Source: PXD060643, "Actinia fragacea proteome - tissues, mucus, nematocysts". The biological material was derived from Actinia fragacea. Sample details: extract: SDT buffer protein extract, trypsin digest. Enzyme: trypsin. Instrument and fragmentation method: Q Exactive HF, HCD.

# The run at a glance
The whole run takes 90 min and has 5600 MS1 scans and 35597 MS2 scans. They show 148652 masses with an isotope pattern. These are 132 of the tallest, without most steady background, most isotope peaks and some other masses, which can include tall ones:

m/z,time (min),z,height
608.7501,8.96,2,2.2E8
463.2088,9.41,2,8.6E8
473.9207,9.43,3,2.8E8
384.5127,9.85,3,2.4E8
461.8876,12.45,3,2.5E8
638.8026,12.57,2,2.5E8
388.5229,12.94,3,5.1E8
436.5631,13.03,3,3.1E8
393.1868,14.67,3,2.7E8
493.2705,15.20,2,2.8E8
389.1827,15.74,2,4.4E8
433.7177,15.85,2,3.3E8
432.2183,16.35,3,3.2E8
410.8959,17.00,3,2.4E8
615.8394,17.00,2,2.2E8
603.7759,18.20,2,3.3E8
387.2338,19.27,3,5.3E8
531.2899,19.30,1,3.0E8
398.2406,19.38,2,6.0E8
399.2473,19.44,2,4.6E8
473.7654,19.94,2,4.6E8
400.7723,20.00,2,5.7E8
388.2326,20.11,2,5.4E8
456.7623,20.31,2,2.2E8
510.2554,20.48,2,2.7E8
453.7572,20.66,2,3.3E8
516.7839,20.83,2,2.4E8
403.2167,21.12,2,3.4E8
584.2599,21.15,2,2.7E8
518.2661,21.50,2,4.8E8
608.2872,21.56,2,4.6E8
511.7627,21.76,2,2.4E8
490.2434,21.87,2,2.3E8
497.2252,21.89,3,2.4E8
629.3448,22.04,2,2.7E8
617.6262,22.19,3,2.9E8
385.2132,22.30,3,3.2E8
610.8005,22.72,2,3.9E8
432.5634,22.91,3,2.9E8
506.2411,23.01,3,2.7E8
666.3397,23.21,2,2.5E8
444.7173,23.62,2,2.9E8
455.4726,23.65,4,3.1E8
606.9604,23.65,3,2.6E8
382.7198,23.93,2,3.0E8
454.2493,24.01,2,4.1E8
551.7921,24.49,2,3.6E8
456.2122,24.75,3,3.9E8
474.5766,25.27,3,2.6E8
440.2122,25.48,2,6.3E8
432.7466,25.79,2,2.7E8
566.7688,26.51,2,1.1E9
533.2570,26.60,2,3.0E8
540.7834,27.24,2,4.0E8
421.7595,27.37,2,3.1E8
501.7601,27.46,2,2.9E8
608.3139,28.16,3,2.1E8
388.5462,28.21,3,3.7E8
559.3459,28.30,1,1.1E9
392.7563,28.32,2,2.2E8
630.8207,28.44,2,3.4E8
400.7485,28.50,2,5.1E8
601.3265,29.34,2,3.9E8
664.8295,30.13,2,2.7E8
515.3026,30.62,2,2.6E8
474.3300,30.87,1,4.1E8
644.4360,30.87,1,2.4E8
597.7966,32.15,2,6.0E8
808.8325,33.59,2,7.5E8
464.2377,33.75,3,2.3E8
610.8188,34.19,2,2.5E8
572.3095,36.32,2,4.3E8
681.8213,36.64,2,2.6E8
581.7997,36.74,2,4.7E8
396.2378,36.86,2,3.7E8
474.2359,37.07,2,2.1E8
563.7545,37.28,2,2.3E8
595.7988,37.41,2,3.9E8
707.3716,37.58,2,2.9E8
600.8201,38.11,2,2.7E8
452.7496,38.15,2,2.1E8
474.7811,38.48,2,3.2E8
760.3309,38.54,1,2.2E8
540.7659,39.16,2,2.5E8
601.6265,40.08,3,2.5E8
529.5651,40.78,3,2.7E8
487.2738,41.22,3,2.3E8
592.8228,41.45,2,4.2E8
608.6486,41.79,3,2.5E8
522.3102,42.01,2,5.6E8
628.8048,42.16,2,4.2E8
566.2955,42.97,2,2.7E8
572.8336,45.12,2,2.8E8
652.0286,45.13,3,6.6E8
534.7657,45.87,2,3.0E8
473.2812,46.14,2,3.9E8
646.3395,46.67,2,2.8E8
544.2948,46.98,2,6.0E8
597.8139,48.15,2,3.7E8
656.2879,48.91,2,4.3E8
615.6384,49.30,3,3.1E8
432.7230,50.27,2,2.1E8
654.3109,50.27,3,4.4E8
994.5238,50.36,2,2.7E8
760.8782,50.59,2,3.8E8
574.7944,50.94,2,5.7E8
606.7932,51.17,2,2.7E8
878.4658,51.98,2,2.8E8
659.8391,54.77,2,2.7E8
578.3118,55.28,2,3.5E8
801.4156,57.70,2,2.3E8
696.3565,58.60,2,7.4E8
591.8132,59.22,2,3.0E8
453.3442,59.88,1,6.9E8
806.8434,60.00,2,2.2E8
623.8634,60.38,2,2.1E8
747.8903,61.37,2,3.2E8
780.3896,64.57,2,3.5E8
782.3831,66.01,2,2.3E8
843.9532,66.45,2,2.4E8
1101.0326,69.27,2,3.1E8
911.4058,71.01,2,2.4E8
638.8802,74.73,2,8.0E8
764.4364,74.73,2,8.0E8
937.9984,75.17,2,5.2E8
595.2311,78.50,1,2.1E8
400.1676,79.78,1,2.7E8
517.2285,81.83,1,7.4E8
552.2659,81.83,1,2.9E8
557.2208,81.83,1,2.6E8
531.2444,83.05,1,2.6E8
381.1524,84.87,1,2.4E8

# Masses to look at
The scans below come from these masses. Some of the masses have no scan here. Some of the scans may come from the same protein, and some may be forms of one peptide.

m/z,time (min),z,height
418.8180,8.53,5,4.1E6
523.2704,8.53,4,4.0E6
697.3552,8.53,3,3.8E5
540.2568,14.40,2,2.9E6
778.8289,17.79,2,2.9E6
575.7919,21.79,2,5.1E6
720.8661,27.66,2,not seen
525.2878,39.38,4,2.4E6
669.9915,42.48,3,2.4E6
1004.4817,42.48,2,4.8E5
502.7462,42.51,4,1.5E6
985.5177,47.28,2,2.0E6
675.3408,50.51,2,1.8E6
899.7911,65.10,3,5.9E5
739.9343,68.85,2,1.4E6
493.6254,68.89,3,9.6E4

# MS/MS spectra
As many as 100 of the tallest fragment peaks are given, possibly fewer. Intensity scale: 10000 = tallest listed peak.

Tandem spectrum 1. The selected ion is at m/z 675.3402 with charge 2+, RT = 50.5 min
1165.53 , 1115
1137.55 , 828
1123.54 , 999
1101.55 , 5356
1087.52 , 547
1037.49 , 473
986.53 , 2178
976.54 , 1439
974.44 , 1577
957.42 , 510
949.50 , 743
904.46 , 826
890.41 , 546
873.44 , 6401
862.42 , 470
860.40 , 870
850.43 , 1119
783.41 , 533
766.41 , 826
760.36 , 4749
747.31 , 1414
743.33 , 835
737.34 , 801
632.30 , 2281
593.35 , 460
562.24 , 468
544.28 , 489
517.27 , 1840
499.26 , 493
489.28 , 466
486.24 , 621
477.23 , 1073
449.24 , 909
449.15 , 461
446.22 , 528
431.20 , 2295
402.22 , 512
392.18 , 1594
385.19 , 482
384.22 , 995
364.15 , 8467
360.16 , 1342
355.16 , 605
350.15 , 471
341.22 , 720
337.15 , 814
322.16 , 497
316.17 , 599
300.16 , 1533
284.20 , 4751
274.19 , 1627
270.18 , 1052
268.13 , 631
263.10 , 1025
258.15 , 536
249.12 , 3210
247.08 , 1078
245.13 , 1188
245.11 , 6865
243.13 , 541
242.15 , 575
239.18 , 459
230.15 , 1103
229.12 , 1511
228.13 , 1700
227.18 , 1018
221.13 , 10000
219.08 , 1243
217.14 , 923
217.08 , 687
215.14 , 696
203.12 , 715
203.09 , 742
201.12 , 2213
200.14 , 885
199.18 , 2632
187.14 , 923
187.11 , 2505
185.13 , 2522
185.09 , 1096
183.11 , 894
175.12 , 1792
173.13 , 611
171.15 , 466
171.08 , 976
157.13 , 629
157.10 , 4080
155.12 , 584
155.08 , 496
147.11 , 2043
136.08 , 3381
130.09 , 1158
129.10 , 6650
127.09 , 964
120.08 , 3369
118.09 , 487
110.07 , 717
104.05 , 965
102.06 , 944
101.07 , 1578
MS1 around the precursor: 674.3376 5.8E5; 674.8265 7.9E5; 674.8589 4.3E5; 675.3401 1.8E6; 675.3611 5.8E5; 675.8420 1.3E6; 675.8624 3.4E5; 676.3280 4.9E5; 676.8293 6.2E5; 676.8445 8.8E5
Possible peptides:
1) TFDILQDNEVR	99%
Source protein: Glutaredoxin-3-like (LOC116308978, A0A6P8JCN5, Actinia tenebrosa)
Marked peaks:
ion	m/z
y1	175.12
y2	274.19
y4	517.27
y5	632.30
y6	760.36
y7	873.44
y8	986.53
y9	1101.55
b2	249.12
b3	364.15
b4	477.23
y4-H2O	499.26
y6-NH3	743.33
a2	221.13
a4	449.24
imm Q	101.07
imm E	102.06
imm F	120.08

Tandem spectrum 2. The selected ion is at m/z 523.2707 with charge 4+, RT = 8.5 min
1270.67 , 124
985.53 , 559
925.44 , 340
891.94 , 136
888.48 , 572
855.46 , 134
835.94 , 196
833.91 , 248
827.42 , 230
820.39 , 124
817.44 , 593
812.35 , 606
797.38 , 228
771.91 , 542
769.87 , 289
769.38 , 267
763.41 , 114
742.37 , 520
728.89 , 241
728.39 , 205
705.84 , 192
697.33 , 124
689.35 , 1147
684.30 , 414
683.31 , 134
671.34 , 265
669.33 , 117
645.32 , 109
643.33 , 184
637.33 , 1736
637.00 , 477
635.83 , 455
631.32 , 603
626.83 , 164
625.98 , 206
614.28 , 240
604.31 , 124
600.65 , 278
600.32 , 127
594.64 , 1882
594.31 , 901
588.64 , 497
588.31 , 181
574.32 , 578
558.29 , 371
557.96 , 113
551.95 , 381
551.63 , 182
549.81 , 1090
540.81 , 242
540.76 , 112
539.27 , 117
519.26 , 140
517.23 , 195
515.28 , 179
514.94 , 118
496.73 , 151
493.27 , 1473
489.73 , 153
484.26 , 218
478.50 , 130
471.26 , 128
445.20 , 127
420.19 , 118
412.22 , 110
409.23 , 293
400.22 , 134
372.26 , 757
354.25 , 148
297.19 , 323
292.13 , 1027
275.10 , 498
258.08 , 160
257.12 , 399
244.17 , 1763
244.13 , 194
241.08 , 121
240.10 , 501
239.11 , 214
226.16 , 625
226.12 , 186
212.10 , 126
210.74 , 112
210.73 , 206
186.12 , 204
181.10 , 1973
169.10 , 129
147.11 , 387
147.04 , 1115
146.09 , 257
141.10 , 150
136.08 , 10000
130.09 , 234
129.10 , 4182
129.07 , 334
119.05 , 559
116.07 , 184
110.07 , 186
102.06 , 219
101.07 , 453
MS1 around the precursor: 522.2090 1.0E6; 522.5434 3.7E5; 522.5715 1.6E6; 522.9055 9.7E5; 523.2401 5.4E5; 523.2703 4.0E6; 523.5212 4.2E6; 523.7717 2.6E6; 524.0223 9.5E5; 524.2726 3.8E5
Possible peptides:
1) YQQQSGKGDLPAKDSDKPK	99%
Source protein: a variant or close relative of High mobility group protein B1-like isoform X1 (LOC116287348, A0A6P8HBL0, Actinia tenebrosa)
Marked peaks:
ion	m/z
y1	147.11
y2	244.17
y3	372.26
y5	574.32
y6	689.35
y7	817.44
y7++	409.23
y8	888.48
y9	985.53
y9++	493.27
y10++	549.81
y12	1270.67
y12++	635.83
y14++	728.39
y15++	771.91
y15+++	514.94
y16++	835.94
y17+++	600.32
b2	292.13
b3	420.19
b7	820.39
b9++	496.73
y1-H2O	129.10
y1-NH3	130.09
y2-H2O	226.16
y3-H2O	354.25
y6-H2O	671.34
y7-H2O++	400.22
y9-H2O++	484.26
y10-H2O++	540.81
y12-H2O++	626.83
y16-NH3++	827.42
b2-NH3	275.10
internal PA-CO	141.10
internal PA	169.10
internal GK	186.12
internal KD	244.13
internal QQ	257.12
internal PAK	297.19
internal PAKD	412.22
internal PAKDSD	614.28
imm Q	101.07
imm Y	136.08
y15+++ 13C	515.28
y14++ 13C	728.89

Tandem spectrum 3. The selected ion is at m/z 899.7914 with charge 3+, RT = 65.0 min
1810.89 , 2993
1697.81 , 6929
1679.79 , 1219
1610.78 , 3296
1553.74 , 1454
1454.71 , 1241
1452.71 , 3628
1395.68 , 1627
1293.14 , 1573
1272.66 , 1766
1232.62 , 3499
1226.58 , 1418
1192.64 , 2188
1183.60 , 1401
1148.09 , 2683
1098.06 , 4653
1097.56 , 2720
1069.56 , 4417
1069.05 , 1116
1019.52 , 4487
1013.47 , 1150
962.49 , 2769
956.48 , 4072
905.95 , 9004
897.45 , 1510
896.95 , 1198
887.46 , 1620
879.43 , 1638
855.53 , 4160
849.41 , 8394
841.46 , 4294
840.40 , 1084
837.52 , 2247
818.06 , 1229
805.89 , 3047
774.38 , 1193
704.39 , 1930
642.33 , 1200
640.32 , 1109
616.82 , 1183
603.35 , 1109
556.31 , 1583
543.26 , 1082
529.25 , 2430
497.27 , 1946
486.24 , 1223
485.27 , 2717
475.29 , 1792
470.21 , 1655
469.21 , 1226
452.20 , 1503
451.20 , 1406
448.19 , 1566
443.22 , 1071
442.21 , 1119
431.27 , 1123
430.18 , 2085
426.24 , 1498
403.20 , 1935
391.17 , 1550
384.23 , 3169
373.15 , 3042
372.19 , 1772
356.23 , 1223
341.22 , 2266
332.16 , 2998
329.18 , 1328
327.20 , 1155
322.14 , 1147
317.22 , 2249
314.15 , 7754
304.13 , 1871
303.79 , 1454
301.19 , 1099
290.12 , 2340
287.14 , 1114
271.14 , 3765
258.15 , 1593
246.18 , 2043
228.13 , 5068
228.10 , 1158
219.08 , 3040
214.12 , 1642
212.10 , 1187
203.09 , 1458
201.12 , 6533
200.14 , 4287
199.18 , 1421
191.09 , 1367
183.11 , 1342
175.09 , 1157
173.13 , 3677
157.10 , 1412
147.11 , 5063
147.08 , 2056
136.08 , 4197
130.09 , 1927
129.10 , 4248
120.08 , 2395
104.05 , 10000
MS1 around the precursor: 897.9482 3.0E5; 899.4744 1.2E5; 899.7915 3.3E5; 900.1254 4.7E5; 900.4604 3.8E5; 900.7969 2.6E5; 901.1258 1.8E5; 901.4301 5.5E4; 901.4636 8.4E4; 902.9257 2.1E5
Possible peptides:
1) ISMATGVNIISGTGYYLDHTQSAAVK	99%
Source protein: Phosphotriesterase-related protein-like (LOC116288814, A0A6P8H7Q8, Actinia tenebrosa)
Marked peaks:
ion	m/z
y1	147.11
y2	246.18
y3	317.22
y5	475.29
y6	603.35
y7	704.39
y8	841.46
y9	956.48
y10	1069.56
y11	1232.62
y11++	616.82
y12	1395.68
y13	1452.71
y14	1553.74
y15	1610.78
y15++	805.89
y16	1697.81
y16++	849.41
y17	1810.89
y17++	905.95
y18++	962.49
y19++	1019.52
y20++	1069.05
y21++	1097.56
y22++	1148.09
y23++	1183.60
b2	201.12
b3	332.16
b4	403.20
b8	774.38
b9	887.46
y1-H2O	129.10
y1-NH3	130.09
y16-H2O	1679.79
y16-H2O++	840.40
y17-H2O++	896.95
y17-NH3++	897.45
b2-H2O	183.11
b3-H2O	314.15
b5-H2O	486.24
b6-H2O	543.26
b7-H2O	642.33
a2	173.13
internal GV	157.10
internal MA-CO	175.09
internal SM-CO	191.09
internal NI-CO	200.14
internal MA	203.09
internal VN	214.12
internal SM	219.08
internal NI	228.13
internal TGV	258.15
internal GVN	271.14
internal SMA	290.12
internal MAT	304.13
internal TGY	322.14
internal VNI	327.20
internal ATGV	329.18
internal NII	341.22
internal TGVN	372.19
internal GVNI	384.23
internal SMAT	391.17
imm M	104.05
imm Y	136.08
y21++ 13C	1098.06

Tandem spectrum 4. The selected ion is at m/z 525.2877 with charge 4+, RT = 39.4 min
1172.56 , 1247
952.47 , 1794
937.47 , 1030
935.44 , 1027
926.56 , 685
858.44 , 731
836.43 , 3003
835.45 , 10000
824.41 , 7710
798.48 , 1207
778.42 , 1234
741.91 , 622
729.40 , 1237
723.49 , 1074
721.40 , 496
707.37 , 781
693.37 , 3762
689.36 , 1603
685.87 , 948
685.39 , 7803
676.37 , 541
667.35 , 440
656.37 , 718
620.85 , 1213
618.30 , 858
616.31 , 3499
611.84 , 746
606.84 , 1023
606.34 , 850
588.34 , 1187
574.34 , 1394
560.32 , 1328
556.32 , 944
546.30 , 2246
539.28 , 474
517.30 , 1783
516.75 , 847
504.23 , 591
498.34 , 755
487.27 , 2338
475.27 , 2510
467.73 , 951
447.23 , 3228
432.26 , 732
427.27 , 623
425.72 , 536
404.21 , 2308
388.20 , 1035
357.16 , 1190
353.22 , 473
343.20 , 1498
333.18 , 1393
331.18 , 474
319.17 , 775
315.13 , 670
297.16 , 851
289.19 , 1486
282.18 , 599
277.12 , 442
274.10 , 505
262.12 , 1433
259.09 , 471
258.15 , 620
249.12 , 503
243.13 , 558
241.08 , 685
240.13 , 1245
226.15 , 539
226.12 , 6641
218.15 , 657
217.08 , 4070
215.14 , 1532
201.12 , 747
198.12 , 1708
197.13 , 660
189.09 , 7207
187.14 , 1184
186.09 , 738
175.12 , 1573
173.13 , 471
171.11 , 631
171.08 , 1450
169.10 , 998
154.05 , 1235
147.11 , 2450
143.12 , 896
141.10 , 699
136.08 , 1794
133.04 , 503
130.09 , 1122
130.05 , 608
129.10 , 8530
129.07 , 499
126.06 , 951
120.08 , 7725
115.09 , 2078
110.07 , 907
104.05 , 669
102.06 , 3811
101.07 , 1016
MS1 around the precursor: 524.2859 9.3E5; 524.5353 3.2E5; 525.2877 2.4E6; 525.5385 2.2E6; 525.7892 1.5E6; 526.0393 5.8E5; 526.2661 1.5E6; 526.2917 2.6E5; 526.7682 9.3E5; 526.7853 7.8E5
Possible peptides: unknown

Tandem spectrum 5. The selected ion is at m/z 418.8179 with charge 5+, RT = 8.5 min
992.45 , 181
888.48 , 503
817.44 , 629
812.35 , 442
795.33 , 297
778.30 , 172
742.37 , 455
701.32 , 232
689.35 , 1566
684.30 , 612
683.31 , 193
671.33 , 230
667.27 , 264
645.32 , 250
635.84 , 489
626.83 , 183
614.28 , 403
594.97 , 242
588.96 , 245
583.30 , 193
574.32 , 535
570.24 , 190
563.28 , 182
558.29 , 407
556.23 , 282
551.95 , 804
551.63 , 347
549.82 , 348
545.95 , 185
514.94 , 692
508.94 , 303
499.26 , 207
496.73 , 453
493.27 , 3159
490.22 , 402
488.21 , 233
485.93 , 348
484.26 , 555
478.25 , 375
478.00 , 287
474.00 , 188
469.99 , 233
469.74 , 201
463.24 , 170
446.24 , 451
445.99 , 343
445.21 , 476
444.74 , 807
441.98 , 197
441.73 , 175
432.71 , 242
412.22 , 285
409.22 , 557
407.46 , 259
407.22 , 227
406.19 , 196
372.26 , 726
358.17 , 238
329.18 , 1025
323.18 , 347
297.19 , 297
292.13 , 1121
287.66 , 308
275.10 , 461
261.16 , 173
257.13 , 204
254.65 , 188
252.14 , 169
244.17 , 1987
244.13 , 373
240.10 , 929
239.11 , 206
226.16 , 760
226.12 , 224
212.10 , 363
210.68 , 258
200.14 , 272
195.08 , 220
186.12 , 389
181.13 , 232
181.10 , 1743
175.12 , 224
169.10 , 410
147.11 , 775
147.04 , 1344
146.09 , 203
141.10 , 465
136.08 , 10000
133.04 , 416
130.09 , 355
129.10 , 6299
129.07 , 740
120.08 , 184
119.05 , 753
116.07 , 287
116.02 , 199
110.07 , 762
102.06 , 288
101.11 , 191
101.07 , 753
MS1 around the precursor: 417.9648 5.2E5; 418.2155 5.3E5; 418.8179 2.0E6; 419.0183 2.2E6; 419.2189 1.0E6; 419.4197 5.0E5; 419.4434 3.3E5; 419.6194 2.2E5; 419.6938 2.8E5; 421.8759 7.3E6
Same neutral mass as scan 2, in a different charge state and at about the same time. Recurring here: that scan's y6, y7, y7++, y8, y9++, y10++, y12++ and y15+++.
Possible peptides:
1) YQQQSGKGDLPAKDSDKPK	99%
Source protein: a variant or close relative of High mobility group protein B1-like isoform X1 (LOC116287348, A0A6P8HBL0, Actinia tenebrosa)
Marked peaks:
ion	m/z
y1	147.11
y2	244.17
y3	372.26
y5	574.32
y5++	287.66
y6	689.35
y7	817.44
y7++	409.22
y8	888.48
y8++	444.74
y9++	493.27
y9+++	329.18
y10++	549.82
y12++	635.84
y14+++	485.93
y15+++	514.94
b2	292.13
b9	992.45
b9++	496.73
y1-H2O	129.10
y1-NH3	130.09
y2-H2O	226.16
y6-H2O	671.33
y9-H2O++	484.26
y12-H2O++	626.83
b2-NH3	275.10
b9-NH3++	488.21
internal PA-CO	141.10
internal PA	169.10
internal GK	186.12
internal AK	200.14
internal KD	244.13
internal QQ	257.13
internal PAK	297.19
internal GKGD	358.17
internal PAKD	412.22
internal PAKDSD	614.28
imm Q	101.07
imm K	101.11
imm Y	136.08

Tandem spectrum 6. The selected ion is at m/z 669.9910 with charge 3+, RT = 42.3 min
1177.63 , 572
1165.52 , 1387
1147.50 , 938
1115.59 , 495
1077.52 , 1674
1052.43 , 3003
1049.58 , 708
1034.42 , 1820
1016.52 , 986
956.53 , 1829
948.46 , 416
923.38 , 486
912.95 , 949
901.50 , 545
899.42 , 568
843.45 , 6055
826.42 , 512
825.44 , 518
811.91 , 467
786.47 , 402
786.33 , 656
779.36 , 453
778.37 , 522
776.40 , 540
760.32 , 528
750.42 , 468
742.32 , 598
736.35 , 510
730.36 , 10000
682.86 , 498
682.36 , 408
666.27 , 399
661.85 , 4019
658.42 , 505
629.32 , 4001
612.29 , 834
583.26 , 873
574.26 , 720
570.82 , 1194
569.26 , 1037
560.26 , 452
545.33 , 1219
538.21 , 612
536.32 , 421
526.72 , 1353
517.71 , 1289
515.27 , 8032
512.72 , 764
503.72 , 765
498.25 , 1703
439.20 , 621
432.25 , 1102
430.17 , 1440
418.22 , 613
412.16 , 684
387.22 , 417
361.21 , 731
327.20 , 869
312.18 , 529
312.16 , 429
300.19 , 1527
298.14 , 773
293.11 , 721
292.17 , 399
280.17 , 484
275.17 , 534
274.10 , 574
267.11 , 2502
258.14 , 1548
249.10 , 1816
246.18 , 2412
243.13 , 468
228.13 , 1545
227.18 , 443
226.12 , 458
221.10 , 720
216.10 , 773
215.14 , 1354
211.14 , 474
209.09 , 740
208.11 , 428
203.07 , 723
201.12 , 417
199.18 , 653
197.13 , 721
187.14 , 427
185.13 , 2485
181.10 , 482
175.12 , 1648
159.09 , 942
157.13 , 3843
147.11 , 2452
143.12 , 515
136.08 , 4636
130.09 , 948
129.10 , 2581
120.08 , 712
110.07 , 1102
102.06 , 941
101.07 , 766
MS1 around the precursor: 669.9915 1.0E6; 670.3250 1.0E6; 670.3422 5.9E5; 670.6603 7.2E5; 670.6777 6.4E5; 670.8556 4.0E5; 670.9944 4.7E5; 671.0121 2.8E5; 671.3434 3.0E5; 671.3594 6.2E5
Possible peptides:
1) EHYRSSYEILTNPGWR	90%
Source protein: Natterin-4-like (LOC116306141, A0A6P8IY19, Actinia tenebrosa)
Marked peaks:
ion	m/z
y1	175.12
y3	418.22
y4	515.27
y4++	258.14
y5	629.32
y6	730.36
y7	843.45
y8	956.53
b2	267.11
b3	430.17
b8++	526.72
b9++	583.26
y4-NH3	498.25
y5-NH3	612.29
y7-H2O	825.44
y7-NH3	826.42
b2-H2O	249.10
b3-H2O	412.16
b9-H2O++	574.26
a1	102.06
internal LT-CO	187.14
internal LT-H2O	197.13
internal IL-CO	199.18
internal LT	215.14
internal TN	216.10
internal IL	227.18
internal EI	243.13
internal YE	293.11
imm H	110.07
imm Y	136.08
imm W	159.09

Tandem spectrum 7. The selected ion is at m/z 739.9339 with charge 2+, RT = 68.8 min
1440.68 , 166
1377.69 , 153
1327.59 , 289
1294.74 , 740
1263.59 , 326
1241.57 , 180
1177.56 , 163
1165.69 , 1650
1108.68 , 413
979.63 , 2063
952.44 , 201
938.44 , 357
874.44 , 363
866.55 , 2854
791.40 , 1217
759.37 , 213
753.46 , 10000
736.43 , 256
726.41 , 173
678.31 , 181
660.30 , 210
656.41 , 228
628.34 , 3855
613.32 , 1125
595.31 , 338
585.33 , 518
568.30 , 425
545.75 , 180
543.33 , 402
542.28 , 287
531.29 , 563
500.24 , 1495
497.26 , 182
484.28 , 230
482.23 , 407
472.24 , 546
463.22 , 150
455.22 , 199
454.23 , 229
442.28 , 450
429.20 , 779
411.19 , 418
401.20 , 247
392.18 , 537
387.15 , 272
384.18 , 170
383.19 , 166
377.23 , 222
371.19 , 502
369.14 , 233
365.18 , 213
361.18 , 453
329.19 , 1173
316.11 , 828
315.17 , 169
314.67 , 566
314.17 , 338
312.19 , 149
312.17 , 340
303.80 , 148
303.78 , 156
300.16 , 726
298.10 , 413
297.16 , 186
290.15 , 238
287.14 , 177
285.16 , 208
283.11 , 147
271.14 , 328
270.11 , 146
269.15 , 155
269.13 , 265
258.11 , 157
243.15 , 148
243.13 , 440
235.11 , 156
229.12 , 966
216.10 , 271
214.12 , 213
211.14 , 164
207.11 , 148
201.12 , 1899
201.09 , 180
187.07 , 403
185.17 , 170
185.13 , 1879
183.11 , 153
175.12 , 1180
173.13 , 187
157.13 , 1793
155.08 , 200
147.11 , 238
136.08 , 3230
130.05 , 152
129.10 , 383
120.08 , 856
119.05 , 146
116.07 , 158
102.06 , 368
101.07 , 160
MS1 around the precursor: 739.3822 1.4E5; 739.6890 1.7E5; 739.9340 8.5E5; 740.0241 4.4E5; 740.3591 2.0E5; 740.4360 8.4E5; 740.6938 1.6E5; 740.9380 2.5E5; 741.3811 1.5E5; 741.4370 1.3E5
Possible peptides:
1) ALEGEIIPLTLPGR	99%
Source protein: Epidermal growth factor receptor substrate 15-like 1 isoform X1 (LOC116308367, A0A6P8J4M2, Actinia tenebrosa)
Marked peaks:
ion	m/z
y1	175.12
y3	329.19
y4	442.28
y5	543.33
y6	656.41
y7	753.46
y7++	377.23
y8	866.55
y9	979.63
y10	1108.68
y11	1165.69
y12	1294.74
b2	185.13
b3	314.17
b4	371.19
b5	500.24
b6	613.32
b7	726.41
y3-NH3	312.17
y7-NH3	736.43
b5-H2O	482.23
b6-H2O	595.31
a2	157.13
a5	472.24
a6	585.33
internal PG	155.08
internal EG	187.07
internal IP	211.14
internal LE	243.13
internal EGE-H2O	298.10
internal LEG	300.16
internal PLT	312.19
internal EGE	316.11
internal LEGE	429.20
imm E	102.06
Probable second peptide in the scan: DLYANTVLSGGSTM(ox)YPGIADR/3 at m/z 739.69, with b2 229.12, y2 290.15, y3 361.18, b3 392.18, b4 463.22, y5 531.29, y6 628.34, b6 678.31, y7 791.40, y8 938.44, y13 1327.59, y14 1440.68

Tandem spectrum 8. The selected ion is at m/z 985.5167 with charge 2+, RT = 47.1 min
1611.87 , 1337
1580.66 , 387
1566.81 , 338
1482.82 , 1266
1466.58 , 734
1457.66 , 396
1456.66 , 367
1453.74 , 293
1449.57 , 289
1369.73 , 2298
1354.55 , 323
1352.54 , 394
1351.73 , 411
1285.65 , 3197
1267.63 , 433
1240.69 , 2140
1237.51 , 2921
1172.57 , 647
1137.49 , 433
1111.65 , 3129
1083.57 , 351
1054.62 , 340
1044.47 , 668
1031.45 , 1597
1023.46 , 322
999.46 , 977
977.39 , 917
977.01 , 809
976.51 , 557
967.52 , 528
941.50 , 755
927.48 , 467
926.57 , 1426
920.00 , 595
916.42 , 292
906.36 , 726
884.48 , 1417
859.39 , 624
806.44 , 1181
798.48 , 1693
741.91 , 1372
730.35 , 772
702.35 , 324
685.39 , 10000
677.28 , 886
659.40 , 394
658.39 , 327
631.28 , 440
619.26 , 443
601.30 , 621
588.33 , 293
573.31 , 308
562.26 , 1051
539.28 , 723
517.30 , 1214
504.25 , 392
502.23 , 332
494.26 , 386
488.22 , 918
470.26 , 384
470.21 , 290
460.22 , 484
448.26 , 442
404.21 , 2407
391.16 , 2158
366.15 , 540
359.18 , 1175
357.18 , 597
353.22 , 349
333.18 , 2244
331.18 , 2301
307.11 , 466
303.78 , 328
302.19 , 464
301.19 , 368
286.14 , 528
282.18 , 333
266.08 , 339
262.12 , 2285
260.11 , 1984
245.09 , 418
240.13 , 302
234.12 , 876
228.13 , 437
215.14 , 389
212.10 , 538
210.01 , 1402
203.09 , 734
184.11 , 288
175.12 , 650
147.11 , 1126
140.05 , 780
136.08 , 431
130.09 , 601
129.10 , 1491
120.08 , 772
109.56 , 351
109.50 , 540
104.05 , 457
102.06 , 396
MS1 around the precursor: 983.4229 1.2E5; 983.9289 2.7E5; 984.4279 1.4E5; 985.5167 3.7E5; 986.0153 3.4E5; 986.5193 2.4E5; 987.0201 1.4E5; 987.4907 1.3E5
Possible peptides: unassigned

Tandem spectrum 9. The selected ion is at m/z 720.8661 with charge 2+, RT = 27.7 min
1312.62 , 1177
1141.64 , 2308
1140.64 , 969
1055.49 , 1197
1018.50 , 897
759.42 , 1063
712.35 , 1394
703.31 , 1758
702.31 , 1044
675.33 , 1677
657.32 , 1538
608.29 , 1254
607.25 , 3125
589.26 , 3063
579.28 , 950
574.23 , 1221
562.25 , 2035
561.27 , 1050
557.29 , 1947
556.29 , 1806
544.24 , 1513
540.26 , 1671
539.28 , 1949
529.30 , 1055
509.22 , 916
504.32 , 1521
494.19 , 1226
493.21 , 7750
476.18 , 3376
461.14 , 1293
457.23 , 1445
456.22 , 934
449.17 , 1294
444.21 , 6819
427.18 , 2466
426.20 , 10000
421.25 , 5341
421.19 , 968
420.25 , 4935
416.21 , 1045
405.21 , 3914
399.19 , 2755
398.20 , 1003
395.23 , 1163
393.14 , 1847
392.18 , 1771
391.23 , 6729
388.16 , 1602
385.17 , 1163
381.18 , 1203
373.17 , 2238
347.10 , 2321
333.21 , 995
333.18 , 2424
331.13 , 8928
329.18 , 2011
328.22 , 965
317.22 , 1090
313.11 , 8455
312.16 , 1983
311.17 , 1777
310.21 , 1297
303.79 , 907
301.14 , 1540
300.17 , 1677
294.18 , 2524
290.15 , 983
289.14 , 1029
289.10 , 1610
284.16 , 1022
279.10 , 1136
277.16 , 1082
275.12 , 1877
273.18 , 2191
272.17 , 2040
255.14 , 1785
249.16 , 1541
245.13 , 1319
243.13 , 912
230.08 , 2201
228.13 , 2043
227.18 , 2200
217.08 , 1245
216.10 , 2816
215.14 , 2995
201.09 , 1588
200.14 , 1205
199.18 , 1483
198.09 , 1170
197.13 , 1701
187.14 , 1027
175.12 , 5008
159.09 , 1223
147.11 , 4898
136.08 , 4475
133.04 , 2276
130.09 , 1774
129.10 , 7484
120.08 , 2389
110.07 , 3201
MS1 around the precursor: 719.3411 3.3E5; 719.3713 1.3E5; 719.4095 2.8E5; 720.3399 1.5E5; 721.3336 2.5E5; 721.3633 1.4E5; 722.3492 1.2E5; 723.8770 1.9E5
Possible peptides:
1) KGSLTDDETVTFK	80%
2) something unlisted	20%
Source protein: Vacuolar protein-sorting-associated protein 36 (LOC116304337, A0A6P8IUU2, Actinia tenebrosa), if the peptide is right
Marked peaks:
ion	m/z
y1	147.11
y2	294.18
y3	395.23
y9	1055.49
y12	1312.62
y1-H2O	129.10
y1-NH3	130.09
y2-NH3	277.16
b3-H2O	255.14
prec-NH3++	712.35
imm F	120.08

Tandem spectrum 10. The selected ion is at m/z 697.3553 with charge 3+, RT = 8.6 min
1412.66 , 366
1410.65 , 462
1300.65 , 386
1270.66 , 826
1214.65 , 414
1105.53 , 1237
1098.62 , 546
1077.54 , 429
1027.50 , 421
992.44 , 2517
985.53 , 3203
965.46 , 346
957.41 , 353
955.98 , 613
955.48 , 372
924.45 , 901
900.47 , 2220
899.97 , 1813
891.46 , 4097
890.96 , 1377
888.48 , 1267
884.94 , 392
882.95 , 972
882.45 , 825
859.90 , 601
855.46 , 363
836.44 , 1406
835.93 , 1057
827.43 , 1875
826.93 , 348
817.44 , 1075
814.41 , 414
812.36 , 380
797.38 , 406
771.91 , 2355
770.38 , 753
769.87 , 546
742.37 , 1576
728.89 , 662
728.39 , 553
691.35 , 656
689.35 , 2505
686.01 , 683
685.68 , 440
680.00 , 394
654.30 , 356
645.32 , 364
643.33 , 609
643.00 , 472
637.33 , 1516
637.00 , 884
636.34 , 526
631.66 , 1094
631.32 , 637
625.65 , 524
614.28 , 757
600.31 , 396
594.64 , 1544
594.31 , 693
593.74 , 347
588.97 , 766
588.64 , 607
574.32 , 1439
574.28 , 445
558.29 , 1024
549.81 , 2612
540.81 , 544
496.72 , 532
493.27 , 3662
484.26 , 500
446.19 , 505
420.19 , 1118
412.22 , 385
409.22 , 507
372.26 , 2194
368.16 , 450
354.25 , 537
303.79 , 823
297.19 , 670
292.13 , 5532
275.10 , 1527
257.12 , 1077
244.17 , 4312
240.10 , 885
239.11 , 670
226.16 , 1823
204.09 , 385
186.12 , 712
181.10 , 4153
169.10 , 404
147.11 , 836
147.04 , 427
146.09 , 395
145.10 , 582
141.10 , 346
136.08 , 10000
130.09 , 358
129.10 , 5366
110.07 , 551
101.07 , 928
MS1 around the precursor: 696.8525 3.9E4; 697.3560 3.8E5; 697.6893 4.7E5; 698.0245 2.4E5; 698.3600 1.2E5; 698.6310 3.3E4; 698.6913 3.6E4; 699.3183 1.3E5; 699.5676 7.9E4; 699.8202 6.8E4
The same neutral mass as scan 5, in a different charge state and at about the same time. Shared peaks include scan 5's y3, y5, y6, y7, y7++, y8, y9++ and y10++.
Possible peptides:
1) YQQQSGKGDLPAKDSDKPK	99%
Source protein: a variant or close relative of High mobility group protein B1-like isoform X1 (LOC116287348, A0A6P8HBL0, Actinia tenebrosa)
Marked peaks:
ion	m/z
y1	147.11
y2	244.17
y3	372.26
y5	574.32
y6	689.35
y7	817.44
y7++	409.22
y8	888.48
y9	985.53
y9++	493.27
y10	1098.62
y10++	549.81
y12	1270.66
y14++	728.39
y15++	771.91
y16++	835.93
y17++	899.97
y17+++	600.31
y18+++	643.00
b2	292.13
b3	420.19
b9	992.44
b9++	496.72
b10	1105.53
b16++	859.90
y1-H2O	129.10
y1-NH3	130.09
y2-H2O	226.16
y3-H2O	354.25
y9-H2O++	484.26
y10-H2O++	540.81
y16-H2O++	826.93
y16-NH3++	827.43
y17-H2O++	890.96
y17-NH3++	891.46
y18-NH3++	955.48
b2-NH3	275.10
a10	1077.54
prec-H2O+++	691.35
internal PA-CO	141.10
internal PA	169.10
internal GK	186.12
internal QQ	257.12
internal PAK	297.19
internal PAKD	412.22
internal KDSD	446.19
internal PAKDSD	614.28
imm Q	101.07
imm Y	136.08
y18+++ 13C	643.33
y14++ 13C	728.89
y16++ 13C	836.44
y17++ 13C	900.47
y18-NH3++ 13C	955.98

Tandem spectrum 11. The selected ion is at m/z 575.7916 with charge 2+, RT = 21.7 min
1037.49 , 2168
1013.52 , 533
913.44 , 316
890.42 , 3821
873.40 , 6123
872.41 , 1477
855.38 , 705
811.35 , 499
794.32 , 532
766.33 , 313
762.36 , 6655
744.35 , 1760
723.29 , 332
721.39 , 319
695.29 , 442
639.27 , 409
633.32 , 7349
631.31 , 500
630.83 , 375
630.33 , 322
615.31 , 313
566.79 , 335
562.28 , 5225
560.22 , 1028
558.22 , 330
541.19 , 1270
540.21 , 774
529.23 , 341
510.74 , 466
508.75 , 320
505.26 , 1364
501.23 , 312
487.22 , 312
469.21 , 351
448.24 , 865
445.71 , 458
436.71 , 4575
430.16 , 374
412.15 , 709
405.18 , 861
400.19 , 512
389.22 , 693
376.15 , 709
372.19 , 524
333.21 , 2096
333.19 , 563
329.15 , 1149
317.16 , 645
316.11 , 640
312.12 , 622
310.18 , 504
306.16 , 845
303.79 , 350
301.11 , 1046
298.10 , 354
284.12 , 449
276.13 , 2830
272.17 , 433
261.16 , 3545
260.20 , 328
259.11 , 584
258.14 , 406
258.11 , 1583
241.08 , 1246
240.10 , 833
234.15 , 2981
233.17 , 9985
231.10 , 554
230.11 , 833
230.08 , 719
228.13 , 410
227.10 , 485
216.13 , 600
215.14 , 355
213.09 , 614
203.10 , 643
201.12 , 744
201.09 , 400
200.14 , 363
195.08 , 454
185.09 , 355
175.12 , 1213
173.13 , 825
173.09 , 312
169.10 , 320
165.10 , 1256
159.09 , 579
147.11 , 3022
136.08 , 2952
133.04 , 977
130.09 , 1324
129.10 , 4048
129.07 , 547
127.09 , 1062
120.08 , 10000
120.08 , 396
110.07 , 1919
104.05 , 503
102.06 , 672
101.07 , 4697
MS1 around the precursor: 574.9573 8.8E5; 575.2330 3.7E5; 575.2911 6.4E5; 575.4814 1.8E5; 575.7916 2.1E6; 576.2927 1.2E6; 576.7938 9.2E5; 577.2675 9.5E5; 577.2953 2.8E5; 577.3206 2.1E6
Possible peptides:
1) IFQEAGGDVSK	99%
Source protein: Phosphotriesterase-related protein-like (LOC116288814, A0A6P8H7Q8, Actinia tenebrosa)
Marked peaks:
ion	m/z
y1	147.11
y2	234.15
y3	333.21
y4	448.24
y5	505.26
y6	562.28
y7	633.32
y7++	317.16
y8	762.36
y9	890.42
y9++	445.71
y10	1037.49
b2	261.16
b3	389.22
y1-H2O	129.10
y1-NH3	130.09
y2-H2O	216.13
y7-H2O	615.31
y8-H2O	744.35
y9-H2O	872.41
y9-NH3	873.40
y9-H2O++	436.71
y10-NH3++	510.74
b4-NH3	501.23
a2	233.17
prec-H2O++	566.79
internal AG	129.07
internal EA-CO	173.09
internal EA	201.09
internal GGD	230.08
internal QE-CO	230.11
internal QE-H2O	240.10
internal QE	258.11
internal FQ	276.13
internal AGGD	301.11
internal QEA	329.15
internal FQE	405.18
imm Q	101.07
imm E	102.06
imm F	120.08

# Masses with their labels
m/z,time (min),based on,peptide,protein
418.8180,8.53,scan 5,YQQQSGKGDLPAKDSDKPK,a variant or close relative of High mobility group protein B1-like isoform X1 (A0A6P8HBL0)
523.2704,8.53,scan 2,YQQQSGKGDLPAKDSDKPK,a variant or close relative of High mobility group protein B1-like isoform X1 (A0A6P8HBL0)
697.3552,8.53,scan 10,YQQQSGKGDLPAKDSDKPK,a variant or close relative of High mobility group protein B1-like isoform X1 (A0A6P8HBL0)
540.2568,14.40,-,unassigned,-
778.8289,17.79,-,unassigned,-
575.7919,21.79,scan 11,IFQEAGGDVSK,Phosphotriesterase-related protein-like (A0A6P8H7Q8)
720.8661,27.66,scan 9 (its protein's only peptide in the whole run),KGSLTDDETVTFK (uncertain),"Vacuolar protein-sorting-associated protein 36 (A0A6P8IUU2), if the peptide is right (rests on one peptide)"
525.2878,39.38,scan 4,unassigned,-
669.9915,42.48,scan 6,EHYRSSYEILTNPGWR,Natterin-4-like (A0A6P8IY19)
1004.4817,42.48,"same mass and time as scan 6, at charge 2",EHYRSSYEILTNPGWR,Natterin-4-like (A0A6P8IY19)
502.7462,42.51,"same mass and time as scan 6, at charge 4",EHYRSSYEILTNPGWR,Natterin-4-like (A0A6P8IY19)
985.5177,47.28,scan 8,unassigned,-
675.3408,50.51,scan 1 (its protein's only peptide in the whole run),TFDILQDNEVR,Glutaredoxin-3-like (A0A6P8JCN5) (rests on one peptide)
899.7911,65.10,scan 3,ISMATGVNIISGTGYYLDHTQSAAVK,Phosphotriesterase-related protein-like (A0A6P8H7Q8)
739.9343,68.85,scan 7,ALEGEIIPLTLPGR,Epidermal growth factor receptor substrate 15-like 1 isoform X1 (A0A6P8J4M2)
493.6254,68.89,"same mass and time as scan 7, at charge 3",ALEGEIIPLTLPGR,Epidermal growth factor receptor substrate 15-like 1 isoform X1 (A0A6P8J4M2)

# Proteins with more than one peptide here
- Scans 3 and 11: 2 peptides of Phosphotriesterase-related protein-like (LOC116288814, A0A6P8H7Q8, Actinia tenebrosa). These scans cover residues 114-139 and 216-226 of its 350 residues.